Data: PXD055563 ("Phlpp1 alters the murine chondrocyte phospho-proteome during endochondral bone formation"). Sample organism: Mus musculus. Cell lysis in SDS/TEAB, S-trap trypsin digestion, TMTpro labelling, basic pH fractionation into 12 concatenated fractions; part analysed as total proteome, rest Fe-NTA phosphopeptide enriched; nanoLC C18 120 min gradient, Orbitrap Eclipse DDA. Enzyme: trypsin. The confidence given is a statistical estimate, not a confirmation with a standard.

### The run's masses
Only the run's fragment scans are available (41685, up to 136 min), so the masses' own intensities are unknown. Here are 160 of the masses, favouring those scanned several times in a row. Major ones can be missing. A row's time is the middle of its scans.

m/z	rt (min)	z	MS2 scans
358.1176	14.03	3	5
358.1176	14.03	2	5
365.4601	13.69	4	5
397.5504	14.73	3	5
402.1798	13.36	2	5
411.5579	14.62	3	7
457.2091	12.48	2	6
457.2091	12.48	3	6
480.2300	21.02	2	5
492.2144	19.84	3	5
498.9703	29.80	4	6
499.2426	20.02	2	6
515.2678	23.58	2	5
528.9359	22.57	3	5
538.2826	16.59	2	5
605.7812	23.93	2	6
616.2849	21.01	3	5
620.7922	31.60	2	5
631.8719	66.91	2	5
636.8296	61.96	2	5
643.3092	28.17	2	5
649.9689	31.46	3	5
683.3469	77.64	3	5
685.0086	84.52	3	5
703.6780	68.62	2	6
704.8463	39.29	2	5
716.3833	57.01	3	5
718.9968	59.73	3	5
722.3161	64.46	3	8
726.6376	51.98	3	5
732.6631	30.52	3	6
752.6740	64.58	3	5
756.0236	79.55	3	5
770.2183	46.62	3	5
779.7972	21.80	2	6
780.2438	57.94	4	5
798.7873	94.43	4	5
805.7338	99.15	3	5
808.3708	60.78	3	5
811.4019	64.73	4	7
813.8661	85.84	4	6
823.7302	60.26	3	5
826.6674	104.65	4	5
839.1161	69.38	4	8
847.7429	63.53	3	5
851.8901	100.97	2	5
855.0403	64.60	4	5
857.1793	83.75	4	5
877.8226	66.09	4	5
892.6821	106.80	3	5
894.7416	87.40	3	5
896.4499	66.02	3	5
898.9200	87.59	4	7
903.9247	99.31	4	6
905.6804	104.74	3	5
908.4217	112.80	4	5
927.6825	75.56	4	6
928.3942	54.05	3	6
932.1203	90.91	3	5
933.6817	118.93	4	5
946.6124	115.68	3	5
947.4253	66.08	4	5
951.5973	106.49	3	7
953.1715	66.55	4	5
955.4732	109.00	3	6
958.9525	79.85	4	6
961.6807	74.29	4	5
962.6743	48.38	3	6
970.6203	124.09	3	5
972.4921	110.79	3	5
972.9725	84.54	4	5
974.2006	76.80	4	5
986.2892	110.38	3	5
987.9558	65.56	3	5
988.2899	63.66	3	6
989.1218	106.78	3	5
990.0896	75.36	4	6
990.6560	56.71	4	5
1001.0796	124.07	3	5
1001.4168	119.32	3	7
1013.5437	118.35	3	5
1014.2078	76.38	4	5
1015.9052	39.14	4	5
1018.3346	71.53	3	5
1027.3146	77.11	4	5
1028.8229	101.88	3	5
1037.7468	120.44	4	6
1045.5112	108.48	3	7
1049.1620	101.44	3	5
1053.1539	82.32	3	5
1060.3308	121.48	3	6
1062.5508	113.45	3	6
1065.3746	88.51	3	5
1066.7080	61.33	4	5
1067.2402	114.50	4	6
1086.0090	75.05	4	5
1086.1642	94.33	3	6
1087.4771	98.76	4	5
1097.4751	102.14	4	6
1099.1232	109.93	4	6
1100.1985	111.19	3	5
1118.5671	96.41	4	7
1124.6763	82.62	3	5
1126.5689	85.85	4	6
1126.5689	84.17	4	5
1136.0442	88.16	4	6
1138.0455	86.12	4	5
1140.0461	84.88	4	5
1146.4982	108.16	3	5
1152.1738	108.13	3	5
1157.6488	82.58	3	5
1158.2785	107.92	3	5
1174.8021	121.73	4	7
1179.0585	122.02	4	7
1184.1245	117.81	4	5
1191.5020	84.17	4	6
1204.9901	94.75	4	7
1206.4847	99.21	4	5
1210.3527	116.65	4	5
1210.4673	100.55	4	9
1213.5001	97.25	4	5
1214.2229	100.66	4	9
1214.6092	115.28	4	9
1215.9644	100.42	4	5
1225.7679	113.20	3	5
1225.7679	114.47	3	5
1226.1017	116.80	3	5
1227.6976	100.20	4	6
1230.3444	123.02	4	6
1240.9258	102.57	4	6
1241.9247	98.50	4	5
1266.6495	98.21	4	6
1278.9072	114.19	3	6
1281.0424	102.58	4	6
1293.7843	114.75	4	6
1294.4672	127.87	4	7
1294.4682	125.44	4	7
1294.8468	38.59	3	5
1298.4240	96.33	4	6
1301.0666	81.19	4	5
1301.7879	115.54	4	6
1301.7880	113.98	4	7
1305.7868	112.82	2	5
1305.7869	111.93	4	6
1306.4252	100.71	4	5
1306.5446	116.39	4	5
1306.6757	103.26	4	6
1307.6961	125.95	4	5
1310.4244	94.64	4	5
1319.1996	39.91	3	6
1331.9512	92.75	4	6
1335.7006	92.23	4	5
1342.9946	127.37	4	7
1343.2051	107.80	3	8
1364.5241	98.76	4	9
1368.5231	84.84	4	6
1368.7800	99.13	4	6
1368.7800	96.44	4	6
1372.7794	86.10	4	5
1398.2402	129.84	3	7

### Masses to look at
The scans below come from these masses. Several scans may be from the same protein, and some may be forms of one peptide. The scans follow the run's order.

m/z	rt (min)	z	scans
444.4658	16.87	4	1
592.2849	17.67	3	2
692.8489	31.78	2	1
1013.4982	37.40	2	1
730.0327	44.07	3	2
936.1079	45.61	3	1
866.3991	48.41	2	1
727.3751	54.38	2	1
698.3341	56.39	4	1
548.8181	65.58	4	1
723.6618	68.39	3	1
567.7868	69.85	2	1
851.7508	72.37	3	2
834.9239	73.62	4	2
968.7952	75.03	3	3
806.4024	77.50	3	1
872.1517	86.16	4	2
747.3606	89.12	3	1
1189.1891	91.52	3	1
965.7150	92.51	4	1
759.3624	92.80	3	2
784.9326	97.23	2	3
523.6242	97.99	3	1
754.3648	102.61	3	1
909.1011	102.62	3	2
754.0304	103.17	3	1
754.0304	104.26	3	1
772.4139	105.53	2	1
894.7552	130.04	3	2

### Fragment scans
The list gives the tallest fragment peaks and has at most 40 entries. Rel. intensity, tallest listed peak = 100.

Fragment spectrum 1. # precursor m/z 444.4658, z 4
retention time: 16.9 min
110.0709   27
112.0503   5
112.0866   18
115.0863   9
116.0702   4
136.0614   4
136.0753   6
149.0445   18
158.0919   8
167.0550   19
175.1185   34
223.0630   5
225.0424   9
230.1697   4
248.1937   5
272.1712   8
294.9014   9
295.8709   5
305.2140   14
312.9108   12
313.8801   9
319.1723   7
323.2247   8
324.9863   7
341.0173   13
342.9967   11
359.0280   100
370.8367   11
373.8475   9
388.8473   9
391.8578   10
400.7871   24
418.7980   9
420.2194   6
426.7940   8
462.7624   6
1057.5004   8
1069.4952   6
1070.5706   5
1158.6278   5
Call: [+304.2071]-ERPSS[+79.9663]REETSGR
Probability correct: 55%
Alternatives: [+304.2071]-ERPS[+79.9663]SREETSGR 30%
The peaks do not settle the modification site.
Identified fragments for the first candidate: 112.09 = imm(R-NH3) | 158.09 = y_1-NH3 | 175.12 = y_1 | 305.21 = tag ion | 319.17 = y_3 | 420.22 = y_4

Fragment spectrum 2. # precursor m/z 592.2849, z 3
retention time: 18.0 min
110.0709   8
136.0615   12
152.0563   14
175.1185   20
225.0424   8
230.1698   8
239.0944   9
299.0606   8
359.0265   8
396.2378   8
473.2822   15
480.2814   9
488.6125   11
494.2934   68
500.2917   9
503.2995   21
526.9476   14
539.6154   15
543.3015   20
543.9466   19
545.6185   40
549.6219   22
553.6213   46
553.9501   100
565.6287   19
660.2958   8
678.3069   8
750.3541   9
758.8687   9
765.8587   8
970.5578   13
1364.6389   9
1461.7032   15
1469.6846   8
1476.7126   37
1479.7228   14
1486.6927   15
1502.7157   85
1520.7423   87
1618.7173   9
Call: [+304.2071]-ERPSS[+79.9663]REETSGR
Probability correct: 30%
Alternatives: [+304.2071]-ERPS[+79.9663]SREETSGR 25%
The peaks do not settle the modification site.
Identified fragments for the first candidate: 175.12 = y_1 | 500.29 = b_6-H3PO4^2 | 660.30 = y_6-H2O | 678.31 = y_6

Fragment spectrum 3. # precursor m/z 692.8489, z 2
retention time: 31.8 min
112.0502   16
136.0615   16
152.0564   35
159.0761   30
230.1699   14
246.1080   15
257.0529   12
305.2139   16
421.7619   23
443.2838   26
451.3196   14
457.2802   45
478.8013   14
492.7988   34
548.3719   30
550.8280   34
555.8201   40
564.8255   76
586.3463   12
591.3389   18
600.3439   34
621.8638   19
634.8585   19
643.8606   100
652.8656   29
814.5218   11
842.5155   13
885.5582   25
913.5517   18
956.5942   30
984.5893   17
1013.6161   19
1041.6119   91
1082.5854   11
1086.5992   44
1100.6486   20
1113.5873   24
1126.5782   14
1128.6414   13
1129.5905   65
Call: [+304.2071]-RPAAAAAAGSAS[+79.9663]
Probability correct: 70%
Alternatives: [+304.2071]-RPAAAAAAGS[+79.9663]AS 25%
The peaks do not settle the modification site.
Identified fragments for the first candidate: 159.08 = y_2-H3PO4 | 246.11 = y_3-H3PO4 | 257.05 = y_2 | 305.21 = tag ion | 421.76 = b_6^2 | 457.28 = b_7^2 | 492.80 = b_8^2 | 555.82 = b_10-H2O^2 | 564.83 = b_10^2 | 591.34 = b_11-H2O^2 | 600.34 = b_11^2 | 643.86 = parent-H3PO4^2 | 814.52 = a_6 | 842.52 = b_6 | 885.56 = a_7 | 913.55 = b_7 | 956.59 = a_8 | 984.59 = b_8 | 1013.62 = a_9 | 1041.61 = b_9 | 1100.65 = a_10 | 1128.64 = b_10

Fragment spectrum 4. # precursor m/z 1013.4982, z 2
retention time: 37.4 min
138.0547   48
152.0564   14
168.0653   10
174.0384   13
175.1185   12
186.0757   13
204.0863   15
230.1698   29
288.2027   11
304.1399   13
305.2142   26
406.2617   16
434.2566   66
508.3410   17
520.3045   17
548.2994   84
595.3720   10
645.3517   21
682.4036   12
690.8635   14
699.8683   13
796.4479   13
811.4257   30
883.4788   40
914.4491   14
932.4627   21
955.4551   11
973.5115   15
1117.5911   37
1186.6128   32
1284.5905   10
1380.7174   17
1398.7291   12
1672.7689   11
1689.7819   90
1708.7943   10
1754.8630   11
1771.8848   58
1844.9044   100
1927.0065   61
Call: [+304.2071]-ENPPS[+79.9663]PHSNSSGK[+304.2071]
Probability correct: 99%
Alternatives: none
Identified fragments: 305.21 = tag ion | 406.26 = a_1 | 434.26 = b_1 | 508.34 = y_2 | 520.30 = a_2 | 548.30 = b_2 | 595.37 = y_3 | 645.35 = b_3 | 682.40 = y_4 | 690.86 = y_11-H3PO4^2 | 796.45 = y_5 | 811.43 = b_5-H3PO4 | 883.48 = y_6 | 1117.59 = y_8 | 1186.61 = y_9-H3PO4 | 1284.59 = y_9 | 1380.72 = y_11-H3PO4

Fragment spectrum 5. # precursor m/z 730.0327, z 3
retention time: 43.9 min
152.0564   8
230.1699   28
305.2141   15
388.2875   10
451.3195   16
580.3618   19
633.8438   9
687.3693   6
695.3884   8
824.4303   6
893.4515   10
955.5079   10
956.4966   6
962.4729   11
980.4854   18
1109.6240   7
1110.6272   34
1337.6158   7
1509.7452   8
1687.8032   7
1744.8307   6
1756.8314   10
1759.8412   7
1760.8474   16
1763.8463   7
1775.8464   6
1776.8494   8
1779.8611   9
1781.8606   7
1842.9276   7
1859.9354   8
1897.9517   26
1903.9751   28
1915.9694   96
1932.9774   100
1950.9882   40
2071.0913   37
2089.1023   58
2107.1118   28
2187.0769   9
Call: [+304.2071]-K[+304.2071]EEDSS[+79.9663]EDEK[+304.2071]
Probability correct: 80%
Alternatives: [+304.2071]-K[+304.2071]EEDS[+79.9663]SEDEK[+304.2071] 20%
The peaks do not settle the modification site.
Identified fragments for the first candidate: 305.21 = tag ion | 451.32 = y_1 | 580.36 = y_2 | 633.84 = b_6-H3PO4^2 | 695.39 = y_3 | 824.43 = y_4 | 893.45 = y_5-H3PO4 | 980.49 = y_6-H3PO4 | 1110.63 = b_4

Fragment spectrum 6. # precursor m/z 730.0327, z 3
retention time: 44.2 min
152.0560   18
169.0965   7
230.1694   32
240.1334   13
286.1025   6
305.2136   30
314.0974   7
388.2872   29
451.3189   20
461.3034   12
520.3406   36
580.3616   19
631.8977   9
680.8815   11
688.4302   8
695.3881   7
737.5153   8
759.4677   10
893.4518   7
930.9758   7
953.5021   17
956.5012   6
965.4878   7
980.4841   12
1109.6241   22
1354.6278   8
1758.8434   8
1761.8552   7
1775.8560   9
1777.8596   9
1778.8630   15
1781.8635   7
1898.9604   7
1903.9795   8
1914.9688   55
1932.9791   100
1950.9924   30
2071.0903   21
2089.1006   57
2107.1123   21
Call: [+304.2071]-K[+304.2071]EEDSS[+79.9663]EDEK[+304.2071]
Probability correct: 60%
Alternatives: [+304.2071]-K[+304.2071]EEDS[+79.9663]SEDEK[+304.2071] 30%
The peaks do not settle the modification site.
Identified fragments for the first candidate: 305.21 = tag ion | 451.32 = y_1 | 580.36 = y_2 | 695.39 = y_3 | 737.52 = b_1 | 893.45 = y_5-H3PO4 | 980.48 = y_6-H3PO4

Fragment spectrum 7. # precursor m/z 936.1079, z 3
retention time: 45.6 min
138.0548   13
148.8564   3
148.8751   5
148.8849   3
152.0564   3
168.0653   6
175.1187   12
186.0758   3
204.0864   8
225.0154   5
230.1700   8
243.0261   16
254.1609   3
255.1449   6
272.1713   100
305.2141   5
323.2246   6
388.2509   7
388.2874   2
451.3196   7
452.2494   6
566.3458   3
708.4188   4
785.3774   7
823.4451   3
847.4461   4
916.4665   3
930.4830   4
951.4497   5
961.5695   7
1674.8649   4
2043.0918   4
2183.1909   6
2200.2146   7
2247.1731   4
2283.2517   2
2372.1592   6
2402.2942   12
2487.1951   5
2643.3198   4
Call: [+304.2071]-M[+15.9949]PTQSDEEK[+304.2071]SPS[+79.9663]PTAEDPR
Probability correct: 65%
Alternatives: [+304.2071]-M[+15.9949]PTQSDEEK[+304.2071]S[+79.9663]PSPTAEDPR 15%; [+304.2071]-M[+15.9949]PTQS[+79.9663]DEEK[+304.2071]SPSPTAEDPR 5%
The peaks do not settle the modification site.
Identified fragments for the first candidate: 175.12 = y_1 | 254.16 = y_2-H2O | 255.14 = y_2-NH3 | 272.17 = y_2 | 305.21 = tag ion | 452.25 = b_1 | 785.38 = y_7 | 847.45 = b_5-H2O | 916.47 = b_6-CH4SO | 951.45 = y_9-H3PO4

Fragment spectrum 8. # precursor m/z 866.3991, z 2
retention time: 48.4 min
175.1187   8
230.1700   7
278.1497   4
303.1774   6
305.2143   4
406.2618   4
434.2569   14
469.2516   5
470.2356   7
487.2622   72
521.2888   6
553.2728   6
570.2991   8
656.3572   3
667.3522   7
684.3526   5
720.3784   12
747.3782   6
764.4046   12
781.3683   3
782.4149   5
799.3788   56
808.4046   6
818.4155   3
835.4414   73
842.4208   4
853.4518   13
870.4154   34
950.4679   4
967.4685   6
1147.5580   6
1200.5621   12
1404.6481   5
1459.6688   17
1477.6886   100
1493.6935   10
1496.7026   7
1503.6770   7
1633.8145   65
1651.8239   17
Call: [+304.2071]-ESYDAPPT[+79.9663]PSGAR
Probability correct: 99%
Alternatives: none
Identified fragments: 175.12 = y_1 | 303.18 = y_3 | 305.21 = tag ion | 406.26 = a_1 | 434.26 = b_1 | 469.25 = y_5-H2O | 470.24 = y_5-NH3 | 487.26 = y_5 | 521.29 = b_2 | 570.30 = y_6-H3PO4 | 656.36 = a_3 | 667.35 = y_7-H3PO4 | 684.35 = b_3 | 764.40 = y_8-H3PO4 | 781.37 = b_4-H2O | 799.38 = b_4 | 835.44 = y_9-H3PO4 | 842.42 = a_5 | 870.42 = b_5 | 950.47 = y_10-H3PO4 | 967.47 = b_6 | 1147.56 = b_8-H3PO4 | 1200.56 = y_12-H3PO4

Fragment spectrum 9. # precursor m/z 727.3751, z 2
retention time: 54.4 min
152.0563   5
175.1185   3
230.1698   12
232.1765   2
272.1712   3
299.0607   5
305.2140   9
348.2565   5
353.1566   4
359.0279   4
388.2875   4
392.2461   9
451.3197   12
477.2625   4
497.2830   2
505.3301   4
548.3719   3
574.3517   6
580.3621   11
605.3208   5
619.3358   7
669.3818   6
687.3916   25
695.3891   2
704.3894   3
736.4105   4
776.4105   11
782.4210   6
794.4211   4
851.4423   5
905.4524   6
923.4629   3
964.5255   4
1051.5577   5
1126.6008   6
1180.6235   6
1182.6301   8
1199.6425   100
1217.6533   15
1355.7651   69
Call: [+304.2071]-SLS[+79.9663]SDEK[+304.2071]
Probability correct: 98%
Alternatives: none
Identified fragments: 305.21 = tag ion | 392.25 = b_1 | 451.32 = y_1 | 505.33 = b_2 | 574.35 = b_3-H3PO4 | 580.36 = y_2 | 695.39 = y_3 | 776.41 = b_5-H3PO4 | 782.42 = y_4 | 851.44 = y_5-H3PO4 | 905.45 = b_6-H3PO4 | 964.53 = y_6-H3PO4

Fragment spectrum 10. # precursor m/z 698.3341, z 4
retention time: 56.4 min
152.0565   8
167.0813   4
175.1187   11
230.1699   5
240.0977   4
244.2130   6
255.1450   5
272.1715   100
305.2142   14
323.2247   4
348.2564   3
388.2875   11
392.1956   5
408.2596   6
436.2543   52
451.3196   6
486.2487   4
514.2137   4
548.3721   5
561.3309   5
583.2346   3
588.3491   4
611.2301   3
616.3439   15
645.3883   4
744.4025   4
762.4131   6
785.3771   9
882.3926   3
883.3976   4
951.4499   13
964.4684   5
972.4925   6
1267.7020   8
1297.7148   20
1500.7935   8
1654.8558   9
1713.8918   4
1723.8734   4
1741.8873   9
Call: [+304.2071]-MPTQSDEEK[+304.2071]SPS[+79.9663]PTAEDPR
Probability correct: 85%
Alternatives: none
Identified fragments: 175.12 = y_1 | 255.15 = y_2-NH3 | 272.17 = y_2 | 305.21 = tag ion | 408.26 = a_1 | 436.25 = b_1 | 514.21 = internal PTAED | 616.34 = b_3-H2O | 744.40 = b_4-H2O | 762.41 = b_4 | 785.38 = y_7 | 951.45 = y_9-H3PO4 | 964.47 = b_6 | 1654.86 = b_9 | 1713.89 = a_10 | 1723.87 = b_10-H2O | 1741.89 = b_10

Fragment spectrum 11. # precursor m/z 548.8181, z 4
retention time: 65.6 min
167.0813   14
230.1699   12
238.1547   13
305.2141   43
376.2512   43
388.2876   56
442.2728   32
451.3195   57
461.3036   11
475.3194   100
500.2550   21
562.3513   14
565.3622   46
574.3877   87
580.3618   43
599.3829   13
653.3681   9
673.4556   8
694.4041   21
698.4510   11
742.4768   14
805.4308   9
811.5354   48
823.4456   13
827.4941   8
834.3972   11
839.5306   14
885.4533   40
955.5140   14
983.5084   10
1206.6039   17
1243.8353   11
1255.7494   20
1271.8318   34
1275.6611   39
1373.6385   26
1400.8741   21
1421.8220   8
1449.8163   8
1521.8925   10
Call: [+304.2071]-AVVVS[+79.9663]PK[+304.2071]EENK[+304.2071]
Probability correct: 99%
Alternatives: none
Identified fragments: 305.21 = tag ion | 376.25 = b_1 | 451.32 = y_1 | 475.32 = b_2 | 562.35 = internal K[+304.2071]E | 565.36 = y_2 | 574.39 = b_3 | 673.46 = b_4 | 694.40 = y_3 | 742.48 = b_5-H3PO4 | 805.43 = y_4-H2O | 823.45 = y_4 | 839.53 = b_6-H3PO4 | 1255.75 = y_5 | 1271.83 = b_7-H3PO4 | 1400.87 = b_8-H3PO4 | 1421.82 = y_7-H3PO4

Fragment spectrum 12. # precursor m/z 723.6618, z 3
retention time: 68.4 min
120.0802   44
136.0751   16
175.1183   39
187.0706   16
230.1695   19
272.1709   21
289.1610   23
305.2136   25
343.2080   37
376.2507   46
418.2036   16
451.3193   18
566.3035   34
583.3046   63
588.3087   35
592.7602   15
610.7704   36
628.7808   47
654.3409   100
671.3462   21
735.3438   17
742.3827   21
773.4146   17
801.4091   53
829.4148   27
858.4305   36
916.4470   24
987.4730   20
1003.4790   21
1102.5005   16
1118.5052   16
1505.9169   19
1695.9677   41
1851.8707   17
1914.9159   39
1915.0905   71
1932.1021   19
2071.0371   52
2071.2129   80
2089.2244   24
Call: [+304.2071]-YDAFGEDSSSAM[+15.9949]GIENR
Probability correct: 99%
Alternatives: none
Identified fragments: 120.08 = imm(F) | 136.08 = imm(Y) | 175.12 = y_1 | 289.16 = y_2 | 305.21 = tag ion | 418.20 = y_3 | 583.30 = b_2 | 588.31 = y_5 | 654.34 = b_3 | 671.35 = y_6-CH4SO | 735.34 = y_6 | 742.38 = y_7-CH4SO | 773.41 = a_4 | 801.41 = b_4 | 829.41 = y_8-CH4SO | 858.43 = b_5 | 916.45 = y_9-CH4SO | 987.47 = b_6 | 1003.48 = y_10-CH4SO | 1102.50 = b_7 | 1118.51 = y_11-CH4SO

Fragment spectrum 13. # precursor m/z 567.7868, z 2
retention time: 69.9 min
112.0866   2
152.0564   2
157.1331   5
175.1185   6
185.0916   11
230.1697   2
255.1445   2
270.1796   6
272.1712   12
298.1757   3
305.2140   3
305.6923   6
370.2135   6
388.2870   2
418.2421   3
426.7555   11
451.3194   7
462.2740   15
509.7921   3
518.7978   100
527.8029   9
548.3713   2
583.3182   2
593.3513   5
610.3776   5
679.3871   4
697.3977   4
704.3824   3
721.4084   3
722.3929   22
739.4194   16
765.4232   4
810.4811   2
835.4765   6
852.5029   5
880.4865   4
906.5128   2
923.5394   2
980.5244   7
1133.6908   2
Call: [+42.0106]-AALES[+79.9663]LRPR
Probability correct: 99%
Alternatives: none
Identified fragments: 112.09 = imm(R-NH3) | 175.12 = y_1 | 185.09 = b_2 | 255.14 = y_2-NH3 | 270.18 = a_3 | 272.17 = y_2 | 298.18 = b_3 | 305.69 = y_5-H3PO4^2 | 370.21 = y_6-H3PO4^2 | 426.76 = y_7-H3PO4^2 | 462.27 = y_8-H3PO4^2 | 518.80 = parent-H3PO4^2 | 610.38 = y_5-H3PO4 | 739.42 = y_6-H3PO4 | 765.42 = b_7-H3PO4 | 852.50 = y_7-H3PO4 | 923.54 = y_8-H3PO4

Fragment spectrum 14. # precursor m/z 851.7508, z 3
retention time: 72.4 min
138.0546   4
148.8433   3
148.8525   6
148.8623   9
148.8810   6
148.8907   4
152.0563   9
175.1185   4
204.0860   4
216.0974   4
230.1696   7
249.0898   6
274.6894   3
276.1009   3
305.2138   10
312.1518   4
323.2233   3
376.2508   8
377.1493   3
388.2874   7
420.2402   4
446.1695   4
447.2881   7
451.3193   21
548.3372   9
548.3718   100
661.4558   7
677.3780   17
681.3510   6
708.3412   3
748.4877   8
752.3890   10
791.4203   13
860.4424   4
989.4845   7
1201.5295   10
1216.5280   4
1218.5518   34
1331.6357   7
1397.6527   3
Call: [+304.2071]-AATENS[+79.9663]ENDITM[+15.9949]QSLPK[+304.2071]
Probability correct: 99%
Alternatives: none
Identified fragments: 216.10 = internal QS | 249.09 = internal TM[+15.9949] | 274.69 = y_2^2 | 276.10 = internal M[+15.9949]Q | 305.21 = tag ion | 376.25 = b_1 | 377.15 = internal TM[+15.9949]Q | 447.29 = b_2 | 451.32 = y_1 | 548.34 = b_3 | 548.37 = y_2 | 661.46 = y_3 | 677.38 = b_4 | 748.49 = y_4 | 791.42 = b_5 | 860.44 = b_6-H3PO4 | 989.48 = b_7-H3PO4 | 1218.55 = b_9-H3PO4 | 1331.64 = b_10-H3PO4

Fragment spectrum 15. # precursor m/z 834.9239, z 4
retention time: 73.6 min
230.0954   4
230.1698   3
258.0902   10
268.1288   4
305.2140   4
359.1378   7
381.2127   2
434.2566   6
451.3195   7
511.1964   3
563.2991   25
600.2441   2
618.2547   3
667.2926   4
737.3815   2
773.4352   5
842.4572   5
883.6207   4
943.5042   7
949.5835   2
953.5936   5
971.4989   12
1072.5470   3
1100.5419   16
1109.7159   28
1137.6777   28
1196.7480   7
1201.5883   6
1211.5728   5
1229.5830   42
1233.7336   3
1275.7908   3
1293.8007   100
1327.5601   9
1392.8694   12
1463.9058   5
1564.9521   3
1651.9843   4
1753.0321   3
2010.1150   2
Call: [+304.2071]-EEPLS[+79.9663]EEEPC[+57.0215]TSTAVPSPEK[+304.2071]K[+304.2071]
Probability correct: 99%
Alternatives: none
Identified fragments: 230.10 = internal PC[+57.0215]-CO | 258.09 = internal PC[+57.0215] | 305.21 = tag ion | 359.14 = internal PC[+57.0215]T | 381.21 = internal VPSP | 434.26 = b_1 | 451.32 = y_1 | 563.30 = b_2 | 618.25 = internal PC[+57.0215]TSTA | 773.44 = b_4 | 842.46 = b_5-H3PO4 | 883.62 = y_2 | 971.50 = b_6-H3PO4 | 1100.54 = b_7-H3PO4 | 1109.72 = y_4 | 1196.75 = y_5 | 1229.58 = b_8-H3PO4 | 1275.79 = y_6-H2O | 1293.80 = y_6 | 1327.56 = b_8 | 1392.87 = y_7 | 1463.91 = y_8 | 1564.95 = y_9 | 1651.98 = y_10 | 1753.03 = y_11 | 2010.12 = y_13

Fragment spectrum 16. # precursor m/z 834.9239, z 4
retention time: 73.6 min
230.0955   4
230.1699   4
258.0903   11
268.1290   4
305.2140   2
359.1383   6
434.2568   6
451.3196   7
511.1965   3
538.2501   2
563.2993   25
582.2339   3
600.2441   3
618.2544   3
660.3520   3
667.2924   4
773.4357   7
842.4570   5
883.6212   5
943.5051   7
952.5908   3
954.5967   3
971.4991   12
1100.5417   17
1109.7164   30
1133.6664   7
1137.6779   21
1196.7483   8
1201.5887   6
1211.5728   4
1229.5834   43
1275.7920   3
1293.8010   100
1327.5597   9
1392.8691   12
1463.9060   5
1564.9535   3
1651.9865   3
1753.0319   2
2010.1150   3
Same precursor as scan 15 and at about the same time. Recurring here: scan 15's y_5, y_6, y_7, y_8, y_9, y_10, y_11 and y_13.
Call: [+304.2071]-EEPLS[+79.9663]EEEPC[+57.0215]TSTAVPSPEK[+304.2071]K[+304.2071]
Probability correct: 99%
Alternatives: none
Identified fragments: 230.10 = internal PC[+57.0215]-CO | 258.09 = internal PC[+57.0215] | 305.21 = tag ion | 359.14 = internal PC[+57.0215]T | 434.26 = b_1 | 451.32 = y_1 | 563.30 = b_2 | 618.25 = internal PC[+57.0215]TSTA | 660.35 = b_3 | 773.44 = b_4 | 842.46 = b_5-H3PO4 | 883.62 = y_2 | 971.50 = b_6-H3PO4 | 1100.54 = b_7-H3PO4 | 1109.72 = y_4 | 1196.75 = y_5 | 1229.58 = b_8-H3PO4 | 1275.79 = y_6-H2O | 1293.80 = y_6 | 1327.56 = b_8 | 1392.87 = y_7 | 1463.91 = y_8 | 1564.95 = y_9 | 1651.99 = y_10 | 1753.03 = y_11 | 2010.12 = y_13

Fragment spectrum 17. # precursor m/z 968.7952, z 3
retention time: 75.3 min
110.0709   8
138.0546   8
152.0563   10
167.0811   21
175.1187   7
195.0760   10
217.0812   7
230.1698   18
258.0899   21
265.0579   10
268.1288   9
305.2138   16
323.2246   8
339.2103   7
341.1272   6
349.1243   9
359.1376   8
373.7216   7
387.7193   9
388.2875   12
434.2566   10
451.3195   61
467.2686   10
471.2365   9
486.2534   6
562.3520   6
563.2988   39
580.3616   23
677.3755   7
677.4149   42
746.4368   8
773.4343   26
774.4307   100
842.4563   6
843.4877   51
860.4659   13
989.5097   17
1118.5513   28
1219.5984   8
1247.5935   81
Compared with scan 15, this peptide measures about 432.30 Da lighter. Shared peaks include that scan's b_1, b_2, b_4 and y_1. Shifted by that mass: that scan's y_4 to 677.41 (y_3 here).
Call: [+304.2071]-EEPLSEEEPC[+57.0215]TSTAVPS[+79.9663]PEK[+304.2071]
Probability correct: 99%
Alternatives: none
Identified fragments: 217.08 = internal SE | 258.09 = internal PC[+57.0215] | 265.06 = internal PS[+79.9663] | 305.21 = tag ion | 339.21 = y_3^2 | 341.13 = internal PC[+57.0215]T-H2O | 359.14 = internal PC[+57.0215]T | 373.72 = y_4-H3PO4^2 | 434.26 = b_1 | 451.32 = y_1 | 471.24 = y_5^2 | 562.35 = y_2-H2O | 563.30 = b_2 | 580.36 = y_2 | 677.41 = y_3 | 746.44 = y_4-H3PO4 | 773.43 = b_4 | 842.46 = b_5-H2O | 843.49 = y_5-H3PO4 | 860.47 = b_5 | 989.51 = b_6 | 1118.55 = b_7 | 1219.60 = a_8 | 1247.59 = b_8

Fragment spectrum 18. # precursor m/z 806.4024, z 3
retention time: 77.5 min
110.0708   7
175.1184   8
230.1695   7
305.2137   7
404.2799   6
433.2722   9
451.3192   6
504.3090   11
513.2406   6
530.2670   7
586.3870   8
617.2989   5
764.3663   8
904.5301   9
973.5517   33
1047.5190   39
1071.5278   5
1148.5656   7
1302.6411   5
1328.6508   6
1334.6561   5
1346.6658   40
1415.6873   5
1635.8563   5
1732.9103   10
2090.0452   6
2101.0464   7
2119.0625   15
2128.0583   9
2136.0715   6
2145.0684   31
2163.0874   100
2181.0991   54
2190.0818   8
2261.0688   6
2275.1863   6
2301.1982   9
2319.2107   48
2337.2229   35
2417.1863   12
Call: [+304.2071]-QAPFRS[+79.9663]PTTPSVFSPSGNR
Probability correct: 99%
Alternatives: none
Identified fragments: 175.12 = y_1 | 305.21 = tag ion | 433.27 = b_1 | 504.31 = b_2 | 513.24 = y_5-NH3 | 530.27 = y_5 | 617.30 = y_6 | 764.37 = y_7 | 904.53 = b_5 | 973.55 = b_6-H3PO4 | 1047.52 = y_10 | 1071.53 = b_6 | 1148.57 = y_11 | 1328.65 = y_13-H2O | 1346.67 = y_13 | 1415.69 = y_14-H3PO4 | 2417.19 = parent

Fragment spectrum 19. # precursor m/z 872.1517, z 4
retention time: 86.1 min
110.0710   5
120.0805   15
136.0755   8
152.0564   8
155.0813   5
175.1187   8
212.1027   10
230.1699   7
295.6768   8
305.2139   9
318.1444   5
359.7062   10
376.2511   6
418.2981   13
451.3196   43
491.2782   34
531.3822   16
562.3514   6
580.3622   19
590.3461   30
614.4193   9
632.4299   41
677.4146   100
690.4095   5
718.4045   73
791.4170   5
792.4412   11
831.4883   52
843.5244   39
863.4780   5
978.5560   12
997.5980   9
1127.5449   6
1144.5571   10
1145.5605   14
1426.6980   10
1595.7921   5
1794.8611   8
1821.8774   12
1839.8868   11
Call: [+304.2071]-ADVQLFM[+15.9949]ADDAYSHHS[+79.9663]GVDYADPEK[+304.2071]
Probability correct: 40%
Alternatives: [+304.2071]-ADVQLFM[+15.9949]ADDAYS[+79.9663]HHSGVDYADPEK[+304.2071] 35%; [+304.2071]-ADVQLFM[+15.9949]ADDAYSHHSGVDY[+79.9663]ADPEK[+304.2071] 10%; [+304.2071]-ADVQLFM[+15.9949]ADDAY[+79.9663]SHHSGVDYADPEK[+304.2071] 10%
The peaks do not settle the modification site.
Identified fragments for the first candidate: 110.07 = imm(H) | 120.08 = imm(F) | 136.08 = imm(Y) | 305.21 = tag ion | 376.25 = b_1 | 451.32 = y_1 | 491.28 = b_2 | 562.35 = a_3 | 580.36 = y_2 | 590.35 = b_3 | 677.41 = y_3 | 690.41 = a_4 | 718.40 = b_4 | 792.44 = y_4 | 831.49 = b_5 | 863.48 = y_5 | 978.56 = b_6

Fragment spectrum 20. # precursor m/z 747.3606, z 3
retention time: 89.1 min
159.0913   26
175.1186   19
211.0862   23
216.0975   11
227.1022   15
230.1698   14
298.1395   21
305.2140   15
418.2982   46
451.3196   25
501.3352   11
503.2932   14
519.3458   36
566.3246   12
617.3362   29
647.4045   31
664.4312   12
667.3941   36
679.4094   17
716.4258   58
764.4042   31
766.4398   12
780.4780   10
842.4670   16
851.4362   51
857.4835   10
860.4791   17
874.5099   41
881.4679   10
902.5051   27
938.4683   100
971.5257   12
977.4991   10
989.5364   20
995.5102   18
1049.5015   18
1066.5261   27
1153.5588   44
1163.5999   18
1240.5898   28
Call: [+304.2071]-LTQS[+79.9663]WSSQSSFNSLQR
Probability correct: 98%
Alternatives: none
Identified fragments: 159.09 = imm(W) | 175.12 = y_1 | 216.10 = internal SQ | 305.21 = tag ion | 418.30 = b_1 | 501.34 = b_2-H2O | 503.29 = y_4 | 519.35 = b_2 | 617.34 = y_5 | 647.40 = b_3 | 716.43 = b_4-H3PO4 | 764.40 = y_6 | 851.44 = y_7 | 902.51 = b_5-H3PO4 | 938.47 = y_8 | 989.54 = b_6-H3PO4 | 1049.50 = y_9-NH3 | 1066.53 = y_9 | 1153.56 = y_10 | 1240.59 = y_11

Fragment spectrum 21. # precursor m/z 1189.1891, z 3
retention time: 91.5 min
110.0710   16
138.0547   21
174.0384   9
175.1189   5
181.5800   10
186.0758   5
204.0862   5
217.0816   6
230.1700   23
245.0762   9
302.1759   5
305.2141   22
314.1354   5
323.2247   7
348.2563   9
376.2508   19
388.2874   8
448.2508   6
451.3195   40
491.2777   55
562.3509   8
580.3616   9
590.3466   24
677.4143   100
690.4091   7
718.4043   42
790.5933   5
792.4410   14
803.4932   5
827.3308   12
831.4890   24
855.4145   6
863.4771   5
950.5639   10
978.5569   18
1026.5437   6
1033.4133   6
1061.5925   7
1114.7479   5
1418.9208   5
Call: [+304.2071]-ADVQLFM[+15.9949]ADDAYS[+79.9663]HHS[+79.9663]GVDYADPEK[+304.2071]
Probability correct: 60%
Alternatives: [+304.2071]-ADVQLFM[+15.9949]ADDAY[+79.9663]SHHS[+79.9663]GVDYADPEK[+304.2071] 20%; [+304.2071]-ADVQLFM[+15.9949]ADDAY[+79.9663]S[+79.9663]HHSGVDYADPEK[+304.2071] 10%
The peaks do not settle the modification site.
Identified fragments for the first candidate: 110.07 = imm(H) | 305.21 = tag ion | 348.26 = a_1 | 376.25 = b_1 | 451.32 = y_1 | 491.28 = b_2 | 562.35 = a_3 | 580.36 = y_2 | 590.35 = b_3 | 677.41 = y_3 | 690.41 = a_4 | 718.40 = b_4 | 792.44 = y_4 | 803.49 = a_5 | 831.49 = b_5 | 863.48 = y_5 | 950.56 = a_6 | 978.56 = b_6 | 1026.54 = y_6 | 1061.59 = b_7-CH4SO

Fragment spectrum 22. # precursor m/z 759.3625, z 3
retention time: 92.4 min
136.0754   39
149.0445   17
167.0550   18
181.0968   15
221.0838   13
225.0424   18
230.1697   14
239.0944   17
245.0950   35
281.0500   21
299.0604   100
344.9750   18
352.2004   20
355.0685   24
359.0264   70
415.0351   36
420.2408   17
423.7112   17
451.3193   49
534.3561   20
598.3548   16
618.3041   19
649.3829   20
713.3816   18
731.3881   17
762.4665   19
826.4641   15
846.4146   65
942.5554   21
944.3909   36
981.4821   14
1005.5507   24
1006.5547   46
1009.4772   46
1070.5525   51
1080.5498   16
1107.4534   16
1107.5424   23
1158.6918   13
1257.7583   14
Call: [+304.2071]-DES[+79.9663]IDYVPM[+15.9949]LDM[+15.9949]K[+304.2071]
Probability correct: 99%
Alternatives: none
Identified fragments: 136.08 = imm(Y) | 420.24 = b_1 | 451.32 = y_1 | 534.36 = y_2-CH4SO | 598.35 = y_2 | 618.30 = b_3-H3PO4 | 649.38 = y_3-CH4SO | 713.38 = y_3 | 731.39 = b_4-H3PO4 | 762.47 = y_4-CH4SO | 826.46 = y_4 | 846.41 = b_5-H3PO4 | 944.39 = b_5 | 1006.55 = y_6-CH4SO | 1009.48 = b_6-H3PO4 | 1070.55 = y_6 | 1107.45 = b_6

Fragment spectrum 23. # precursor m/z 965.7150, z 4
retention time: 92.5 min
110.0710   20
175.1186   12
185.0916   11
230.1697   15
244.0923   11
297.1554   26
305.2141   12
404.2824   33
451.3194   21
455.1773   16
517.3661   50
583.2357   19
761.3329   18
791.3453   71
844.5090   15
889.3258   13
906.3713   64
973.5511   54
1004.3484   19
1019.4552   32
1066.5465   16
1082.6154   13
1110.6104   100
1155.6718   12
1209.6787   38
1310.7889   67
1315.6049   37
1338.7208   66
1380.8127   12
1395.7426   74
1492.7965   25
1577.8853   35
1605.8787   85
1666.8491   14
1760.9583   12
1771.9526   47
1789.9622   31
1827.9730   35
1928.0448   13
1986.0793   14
Call: [+304.2071]-VIPTEEHVEGPLPSPVTNGTSPAQLN[+0.9840]GGS[+79.9663]VC[+57.0215]SSR via the M+1 peak
Probability correct: 90%
Alternatives: none
Identified fragments: 110.07 = imm(H) | 175.12 = y_1 | 185.09 = internal PS | 297.16 = internal PAQ | 305.21 = tag ion | 404.28 = b_1 | 517.37 = b_2 | 791.35 = y_8-H3PO4 | 844.51 = b_5 | 889.33 = y_8 | 906.37 = y_9-H3PO4 | 973.55 = b_6 | 1004.35 = y_9 | 1019.46 = y_10-H3PO4 | 1082.62 = a_7 | 1110.61 = b_7 | 1209.68 = b_8 | 1315.60 = y_13-H3PO4 | 1338.72 = b_9 | 1395.74 = b_10 | 1492.80 = b_11 | 1577.89 = a_12 | 1605.88 = b_12 | 1771.95 = b_14-H2O | 1789.96 = b_14 | 1986.08 = b_16

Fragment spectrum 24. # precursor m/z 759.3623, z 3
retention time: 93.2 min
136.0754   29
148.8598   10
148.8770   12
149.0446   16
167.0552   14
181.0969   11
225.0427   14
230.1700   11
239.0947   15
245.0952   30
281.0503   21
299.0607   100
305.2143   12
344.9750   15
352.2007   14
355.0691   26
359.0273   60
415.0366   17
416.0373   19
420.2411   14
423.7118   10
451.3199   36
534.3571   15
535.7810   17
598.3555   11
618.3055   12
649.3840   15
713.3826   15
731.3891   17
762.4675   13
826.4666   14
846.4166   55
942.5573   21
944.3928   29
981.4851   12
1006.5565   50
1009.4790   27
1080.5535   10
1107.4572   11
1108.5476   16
Same precursor as scan 22. Recurring here: that scan's b_1, b_5, b_6, y_1, y_2, y_3 and y_4.
Call: [+304.2071]-DES[+79.9663]IDYVPM[+15.9949]LDM[+15.9949]K[+304.2071]
Probability correct: 99%
Alternatives: none
Identified fragments: 136.08 = imm(Y) | 305.21 = tag ion | 420.24 = b_1 | 451.32 = y_1 | 534.36 = y_2-CH4SO | 535.78 = y_6^2 | 598.36 = y_2 | 618.31 = b_3-H3PO4 | 649.38 = y_3-CH4SO | 713.38 = y_3 | 731.39 = b_4-H3PO4 | 762.47 = y_4-CH4SO | 826.47 = y_4 | 846.42 = b_5-H3PO4 | 944.39 = b_5 | 1006.56 = y_6-CH4SO | 1009.48 = b_6-H3PO4 | 1107.46 = b_6 | 1108.55 = b_7-H3PO4

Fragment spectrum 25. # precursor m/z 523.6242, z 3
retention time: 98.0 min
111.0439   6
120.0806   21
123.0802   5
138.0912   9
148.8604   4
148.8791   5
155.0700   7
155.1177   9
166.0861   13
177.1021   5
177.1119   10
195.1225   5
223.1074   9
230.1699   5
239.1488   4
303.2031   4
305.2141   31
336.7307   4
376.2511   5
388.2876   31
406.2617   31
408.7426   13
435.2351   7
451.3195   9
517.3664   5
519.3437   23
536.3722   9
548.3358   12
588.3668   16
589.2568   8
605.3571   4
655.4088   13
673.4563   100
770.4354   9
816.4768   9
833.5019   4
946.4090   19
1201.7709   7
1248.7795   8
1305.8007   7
Call: [+304.2071]-TLS[+79.9663]IDK[+304.2071]GF
Probability correct: 99%
Alternatives: none
Identified fragments: 120.08 = imm(F) | 166.09 = y_1 | 223.11 = y_2 | 305.21 = tag ion | 406.26 = b_1 | 519.34 = b_2 | 588.37 = b_3-H3PO4 | 605.36 = internal DK[+304.2071]G | 655.41 = y_3 | 770.44 = y_4 | 816.48 = b_5-H3PO4 | 1248.78 = b_6-H3PO4 | 1305.80 = b_7-H3PO4

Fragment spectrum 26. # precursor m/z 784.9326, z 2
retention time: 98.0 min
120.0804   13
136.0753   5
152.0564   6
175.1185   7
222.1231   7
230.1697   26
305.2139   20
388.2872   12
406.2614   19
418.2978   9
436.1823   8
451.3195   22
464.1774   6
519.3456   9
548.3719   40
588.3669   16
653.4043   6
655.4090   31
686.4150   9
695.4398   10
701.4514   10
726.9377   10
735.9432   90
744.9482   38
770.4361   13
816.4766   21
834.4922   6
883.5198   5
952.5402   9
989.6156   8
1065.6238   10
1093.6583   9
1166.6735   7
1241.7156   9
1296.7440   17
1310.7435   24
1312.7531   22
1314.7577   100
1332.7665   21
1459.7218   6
Same neutral mass as scan 25, at another charge and at about the same time. The peaks in common include that scan's b_1, b_2, y_3 and y_4.
Call: [+304.2071]-TLS[+79.9663]IDK[+304.2071]GF
Probability correct: 99%
Alternatives: none
Identified fragments: 120.08 = imm(F) | 305.21 = tag ion | 406.26 = b_1 | 519.35 = b_2 | 588.37 = b_3-H3PO4 | 653.40 = b_7-H3PO4^2 | 655.41 = y_3 | 701.45 = b_4-H3PO4 | 735.94 = parent-H3PO4^2 | 770.44 = y_4 | 816.48 = b_5-H3PO4 | 883.52 = y_5 | 952.54 = y_6-H3PO4 | 1065.62 = y_7-H3PO4

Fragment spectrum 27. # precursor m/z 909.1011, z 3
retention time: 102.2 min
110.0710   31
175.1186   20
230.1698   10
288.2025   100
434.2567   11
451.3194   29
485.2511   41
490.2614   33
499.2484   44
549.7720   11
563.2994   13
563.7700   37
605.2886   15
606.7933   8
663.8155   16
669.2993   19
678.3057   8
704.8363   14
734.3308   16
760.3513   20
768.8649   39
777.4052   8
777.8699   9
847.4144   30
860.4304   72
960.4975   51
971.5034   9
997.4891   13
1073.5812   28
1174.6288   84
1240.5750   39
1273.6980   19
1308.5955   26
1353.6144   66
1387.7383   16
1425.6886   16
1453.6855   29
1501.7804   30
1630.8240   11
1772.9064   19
Call: [+304.2071]-EEIS[+79.9663]DHENNVTILLEDSDLR
Probability correct: 99%
Alternatives: none
Identified fragments: 110.07 = imm(H) | 175.12 = y_1 | 288.20 = y_2 | 434.26 = b_1 | 490.26 = y_4 | 499.25 = b_6-H3PO4^2 | 563.30 = b_2 | 563.77 = b_7-H3PO4^2 | 605.29 = y_5 | 734.33 = y_6 | 777.87 = b_11-H3PO4^2 | 847.41 = y_7 | 860.43 = b_5-H3PO4 | 960.50 = y_8 | 997.49 = b_6-H3PO4 | 1073.58 = y_9 | 1174.63 = y_10 | 1240.58 = b_8-H3PO4 | 1273.70 = y_11 | 1387.74 = y_12 | 1453.69 = b_10-H3PO4 | 1501.78 = y_13 | 1630.82 = y_14

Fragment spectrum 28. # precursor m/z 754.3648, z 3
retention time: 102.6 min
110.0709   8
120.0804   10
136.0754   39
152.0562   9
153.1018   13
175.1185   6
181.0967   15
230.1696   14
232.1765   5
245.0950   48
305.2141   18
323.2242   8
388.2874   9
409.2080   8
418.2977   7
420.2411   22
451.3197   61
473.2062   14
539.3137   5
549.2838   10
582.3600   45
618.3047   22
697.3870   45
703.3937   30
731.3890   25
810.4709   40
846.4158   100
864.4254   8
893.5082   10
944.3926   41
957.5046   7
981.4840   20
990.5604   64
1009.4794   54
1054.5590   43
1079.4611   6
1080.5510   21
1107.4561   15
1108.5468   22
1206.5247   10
Call: [+304.2071]-DES[+79.9663]IDYVPM[+15.9949]LDMK[+304.2071] via the M+1 peak
Probability correct: 98%
Alternatives: none
Identified fragments: 136.08 = imm(Y) | 245.10 = internal PM[+15.9949] | 305.21 = tag ion | 420.24 = b_1 | 451.32 = y_1 | 473.21 = internal PM[+15.9949]LD | 549.28 = b_2 | 582.36 = y_2 | 618.30 = b_3-H3PO4 | 697.39 = y_3 | 731.39 = b_4-H3PO4 | 810.47 = y_4 | 846.42 = b_5-H3PO4 | 893.51 = y_5-CH4SO | 944.39 = b_5 | 957.50 = y_5 | 990.56 = y_6-CH4SO | 1009.48 = b_6-H3PO4 | 1054.56 = y_6 | 1079.46 = a_6 | 1107.46 = b_6 | 1108.55 = b_7-H3PO4 | 1206.52 = b_7

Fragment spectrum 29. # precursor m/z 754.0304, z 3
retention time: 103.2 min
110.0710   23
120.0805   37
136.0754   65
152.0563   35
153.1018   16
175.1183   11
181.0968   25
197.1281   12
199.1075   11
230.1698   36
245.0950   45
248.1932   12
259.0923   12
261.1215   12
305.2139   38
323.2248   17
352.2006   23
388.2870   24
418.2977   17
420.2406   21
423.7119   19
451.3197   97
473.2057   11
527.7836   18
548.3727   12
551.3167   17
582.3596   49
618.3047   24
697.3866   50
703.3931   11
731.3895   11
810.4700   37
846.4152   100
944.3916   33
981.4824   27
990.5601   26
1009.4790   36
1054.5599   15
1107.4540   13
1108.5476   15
Relative to scan 24, this peptide measures about 16.00 Da lighter. The peaks in common include scan 24's b_1, b_5, b_6 and y_1. Shifted by that mass, divided by the ion's charge: that scan's y_2 to 582.36, y_3 to 697.39, y_4 to 810.47, y_6^2 to 527.78.
Call: [+304.2071]-DES[+79.9663]IDYVPM[+15.9949]LDMK[+304.2071]
Probability correct: 99%
Alternatives: none
Identified fragments: 136.08 = imm(Y) | 197.13 = internal VP | 245.10 = internal PM[+15.9949] | 305.21 = tag ion | 420.24 = b_1 | 451.32 = y_1 | 473.21 = internal PM[+15.9949]LD | 527.78 = y_6^2 | 582.36 = y_2 | 618.30 = b_3-H3PO4 | 697.39 = y_3 | 731.39 = b_4-H3PO4 | 810.47 = y_4 | 846.42 = b_5-H3PO4 | 944.39 = b_5 | 990.56 = y_6-CH4SO | 1009.48 = b_6-H3PO4 | 1054.56 = y_6 | 1107.45 = b_6 | 1108.55 = b_7-H3PO4

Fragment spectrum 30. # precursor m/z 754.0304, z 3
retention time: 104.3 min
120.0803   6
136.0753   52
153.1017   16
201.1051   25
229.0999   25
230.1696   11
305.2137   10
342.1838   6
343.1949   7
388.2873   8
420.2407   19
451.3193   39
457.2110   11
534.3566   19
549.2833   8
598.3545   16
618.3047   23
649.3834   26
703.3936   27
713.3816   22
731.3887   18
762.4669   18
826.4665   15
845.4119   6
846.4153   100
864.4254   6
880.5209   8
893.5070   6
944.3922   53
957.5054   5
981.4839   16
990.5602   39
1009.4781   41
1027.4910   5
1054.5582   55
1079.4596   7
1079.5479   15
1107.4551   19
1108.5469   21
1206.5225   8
Same precursor as scan 29. A modification may sit on another residue here, which would move the fragments between the two sites. The peaks in common include scan 29's b_1, b_5, b_6, y_1 and y_6.
Call: [+304.2071]-DES[+79.9663]IDYVPMLDM[+15.9949]K[+304.2071]
Probability correct: 99%
Alternatives: none
Identified fragments: 136.08 = imm(Y) | 201.11 = internal PM-CO | 229.10 = internal PM | 305.21 = tag ion | 342.18 = internal PML | 420.24 = b_1 | 451.32 = y_1 | 457.21 = internal PMLD | 534.36 = y_2-CH4SO | 549.28 = b_2 | 598.35 = y_2 | 618.30 = b_3-H3PO4 | 649.38 = y_3-CH4SO | 713.38 = y_3 | 731.39 = b_4-H3PO4 | 762.47 = y_4-CH4SO | 826.47 = y_4 | 846.42 = b_5-H3PO4 | 893.51 = y_5-CH4SO | 944.39 = b_5 | 957.51 = y_5 | 990.56 = y_6-CH4SO | 1009.48 = b_6-H3PO4 | 1054.56 = y_6 | 1079.46 = a_6 | 1107.46 = b_6 | 1108.55 = b_7-H3PO4 | 1206.52 = b_7

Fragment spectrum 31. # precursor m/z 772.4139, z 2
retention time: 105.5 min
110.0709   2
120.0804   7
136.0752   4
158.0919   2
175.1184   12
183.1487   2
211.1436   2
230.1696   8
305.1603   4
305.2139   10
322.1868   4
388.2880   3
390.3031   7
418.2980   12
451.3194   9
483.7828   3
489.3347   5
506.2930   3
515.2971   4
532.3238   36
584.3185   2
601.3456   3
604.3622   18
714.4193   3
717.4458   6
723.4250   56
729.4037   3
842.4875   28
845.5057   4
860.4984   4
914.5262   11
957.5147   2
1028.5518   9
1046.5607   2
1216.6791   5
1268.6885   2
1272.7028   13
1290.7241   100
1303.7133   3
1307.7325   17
Call: [+304.2071]-IADLQS[+79.9663]PLFR
Probability correct: 99%
Alternatives: none
Identified fragments: 120.08 = imm(F) | 158.09 = y_1-NH3 | 175.12 = y_1 | 183.15 = internal PL-CO | 211.14 = internal PL | 305.16 = y_2-NH3 | 305.21 = tag ion | 322.19 = y_2 | 390.30 = a_1 | 418.30 = b_1 | 489.33 = b_2 | 515.30 = y_4-NH3 | 532.32 = y_4 | 601.35 = y_5-H3PO4 | 604.36 = b_3 | 717.45 = b_4 | 723.43 = parent-H3PO4^2 | 729.40 = y_6-H3PO4 | 842.49 = y_7-H3PO4 | 845.51 = b_5 | 914.53 = b_6-H3PO4 | 957.51 = y_8-H3PO4 | 1028.55 = y_9-H3PO4

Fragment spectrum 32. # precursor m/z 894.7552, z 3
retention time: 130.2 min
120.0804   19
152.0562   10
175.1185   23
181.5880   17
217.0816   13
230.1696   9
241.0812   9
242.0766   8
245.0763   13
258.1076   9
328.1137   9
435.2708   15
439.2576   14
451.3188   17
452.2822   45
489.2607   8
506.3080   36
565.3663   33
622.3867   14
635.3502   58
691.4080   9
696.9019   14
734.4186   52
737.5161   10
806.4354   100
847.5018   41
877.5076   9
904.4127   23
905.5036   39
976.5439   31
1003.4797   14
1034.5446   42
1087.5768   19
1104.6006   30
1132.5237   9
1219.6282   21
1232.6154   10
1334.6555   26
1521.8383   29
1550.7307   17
Call: [+304.2071]-FLGS[+79.9663]DVESEDDQELVEAFLR
Probability correct: 99%
Alternatives: none
Identified fragments: 120.08 = imm(F) | 175.12 = y_1 | 217.08 = internal ES | 245.08 = internal ED | 258.11 = internal QE | 435.27 = y_3 | 452.28 = b_1 | 506.31 = y_4 | 565.37 = b_2 | 622.39 = b_3 | 635.35 = y_5 | 691.41 = b_4-H3PO4 | 734.42 = y_6 | 806.44 = b_5-H3PO4 | 847.50 = y_7 | 904.41 = b_5 | 905.50 = b_6-H3PO4 | 976.54 = y_8 | 1003.48 = b_6 | 1034.54 = b_7-H3PO4 | 1087.58 = y_9-NH3 | 1104.60 = y_9 | 1132.52 = b_7 | 1219.63 = y_10 | 1334.66 = y_11 | 1550.73 = y_13

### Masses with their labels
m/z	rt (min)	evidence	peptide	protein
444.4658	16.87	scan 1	[+304.2071]-ERPSS[+79.9663]REETSGR (site uncertain)	Tjp2
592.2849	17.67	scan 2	[+304.2071]-ERPSS[+79.9663]REETSGR (only a guess)	Tjp2, if the peptide is right
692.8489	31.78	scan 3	[+304.2071]-RPAAAAAAGSAS[+79.9663] (site uncertain)	Wrnip1
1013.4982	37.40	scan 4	[+304.2071]-ENPPS[+79.9663]PHSNSSGK[+304.2071]	Sfr1
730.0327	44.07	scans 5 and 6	[+304.2071]-K[+304.2071]EEDSS[+79.9663]EDEK[+304.2071] (site uncertain)	Atrx
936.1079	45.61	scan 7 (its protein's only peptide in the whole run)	[+304.2071]-M[+15.9949]PTQSDEEK[+304.2071]SPS[+79.9663]PTAEDPR (site uncertain)	Mta3 (rests on one peptide)
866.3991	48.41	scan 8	[+304.2071]-ESYDAPPT[+79.9663]PSGAR	Wrnip1
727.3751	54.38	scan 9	[+304.2071]-SLS[+79.9663]SDEK[+304.2071]	Atrx
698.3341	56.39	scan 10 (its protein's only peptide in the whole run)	[+304.2071]-MPTQSDEEK[+304.2071]SPS[+79.9663]PTAEDPR	Mta3 (rests on one peptide)
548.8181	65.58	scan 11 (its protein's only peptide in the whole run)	[+304.2071]-AVVVS[+79.9663]PK[+304.2071]EENK[+304.2071]	Ccnk (rests on one peptide)
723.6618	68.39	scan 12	[+304.2071]-YDAFGEDSSSAM[+15.9949]GIENR	Nop58
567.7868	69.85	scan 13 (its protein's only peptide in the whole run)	[+42.0106]-AALES[+79.9663]LRPR	Nherf2 (rests on one peptide)
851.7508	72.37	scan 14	[+304.2071]-AATENS[+79.9663]ENDITM[+15.9949]QSLPK[+304.2071]	Atrx
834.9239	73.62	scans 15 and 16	[+304.2071]-EEPLS[+79.9663]EEEPC[+57.0215]TSTAVPSPEK[+304.2071]K[+304.2071]	Nop58
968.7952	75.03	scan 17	[+304.2071]-EEPLSEEEPC[+57.0215]TSTAVPS[+79.9663]PEK[+304.2071]	Nop58
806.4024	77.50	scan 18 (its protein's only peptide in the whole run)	[+304.2071]-QAPFRS[+79.9663]PTTPSVFSPSGNR	Nelfa (rests on one peptide)
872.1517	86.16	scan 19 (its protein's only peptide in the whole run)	[+304.2071]-ADVQLFM[+15.9949]ADDAYSHHS[+79.9663]GVDYADPEK[+304.2071] (site uncertain)	Cav2 (rests on one peptide)
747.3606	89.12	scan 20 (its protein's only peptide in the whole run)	[+304.2071]-LTQS[+79.9663]WSSQSSFNSLQR	Ets1 (rests on one peptide)
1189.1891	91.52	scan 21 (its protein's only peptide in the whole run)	[+304.2071]-ADVQLFM[+15.9949]ADDAYS[+79.9663]HHS[+79.9663]GVDYADPEK[+304.2071] (site uncertain)	Cav2 (rests on one peptide)
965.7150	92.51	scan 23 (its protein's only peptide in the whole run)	[+304.2071]-VIPTEEHVEGPLPSPVTNGTSPAQLN[+0.9840]GGS[+79.9663]VC[+57.0215]SSR via the M+1 peak	Nherf2 (rests on one peptide)
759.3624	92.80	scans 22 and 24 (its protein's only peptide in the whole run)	[+304.2071]-DES[+79.9663]IDYVPM[+15.9949]LDM[+15.9949]K[+304.2071]	Pdgfrb (rests on one peptide)
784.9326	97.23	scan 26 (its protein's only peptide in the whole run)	[+304.2071]-TLS[+79.9663]IDK[+304.2071]GF	Pfkl (rests on one peptide)
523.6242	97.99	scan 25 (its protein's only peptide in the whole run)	[+304.2071]-TLS[+79.9663]IDK[+304.2071]GF	Pfkl (rests on one peptide)
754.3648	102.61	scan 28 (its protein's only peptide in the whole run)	[+304.2071]-DES[+79.9663]IDYVPM[+15.9949]LDMK[+304.2071] via the M+1 peak	Pdgfrb (rests on one peptide)
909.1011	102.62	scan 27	[+304.2071]-EEIS[+79.9663]DHENNVTILLEDSDLR	Atrx
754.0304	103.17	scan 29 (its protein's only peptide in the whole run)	[+304.2071]-DES[+79.9663]IDYVPM[+15.9949]LDMK[+304.2071]	Pdgfrb (rests on one peptide)
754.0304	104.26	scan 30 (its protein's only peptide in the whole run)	[+304.2071]-DES[+79.9663]IDYVPMLDM[+15.9949]K[+304.2071]	Pdgfrb (rests on one peptide)
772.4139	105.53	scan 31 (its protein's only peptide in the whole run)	[+304.2071]-IADLQS[+79.9663]PLFR	Sacs (rests on one peptide)
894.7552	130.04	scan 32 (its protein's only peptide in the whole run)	[+304.2071]-FLGS[+79.9663]DVESEDDQELVEAFLR	Ccdc8 (rests on one peptide)

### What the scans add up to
- Scans 3 and 8: 2 peptides of ATPase WRNIP1 (Wrnip1, Q91XU0). These scans cover residues 109-121 and 142-153 of its 660 residues.
- Scans 5, 6, 9, 14 and 27: 4 peptides of Transcriptional regulator ATRX (Atrx, Q61687). These scans cover residues 106-122, 623-642, 824-833 and 1906-1912 of its 2476 residues.
- Scans 12, 15, 16 and 17: 3 peptides of Nucleolar protein 58 (Nop58, Q6DFW4). These scans cover residues 372-388 and 505-525 of its 536 residues.
- Scans 13 and 23: 2 peptides of Na(+)/H(+) exchange regulatory cofactor NHE-RF (Nherf2, A0A0R4IZX2). These scans cover residues 2-10 and 241-274 of its 337 residues.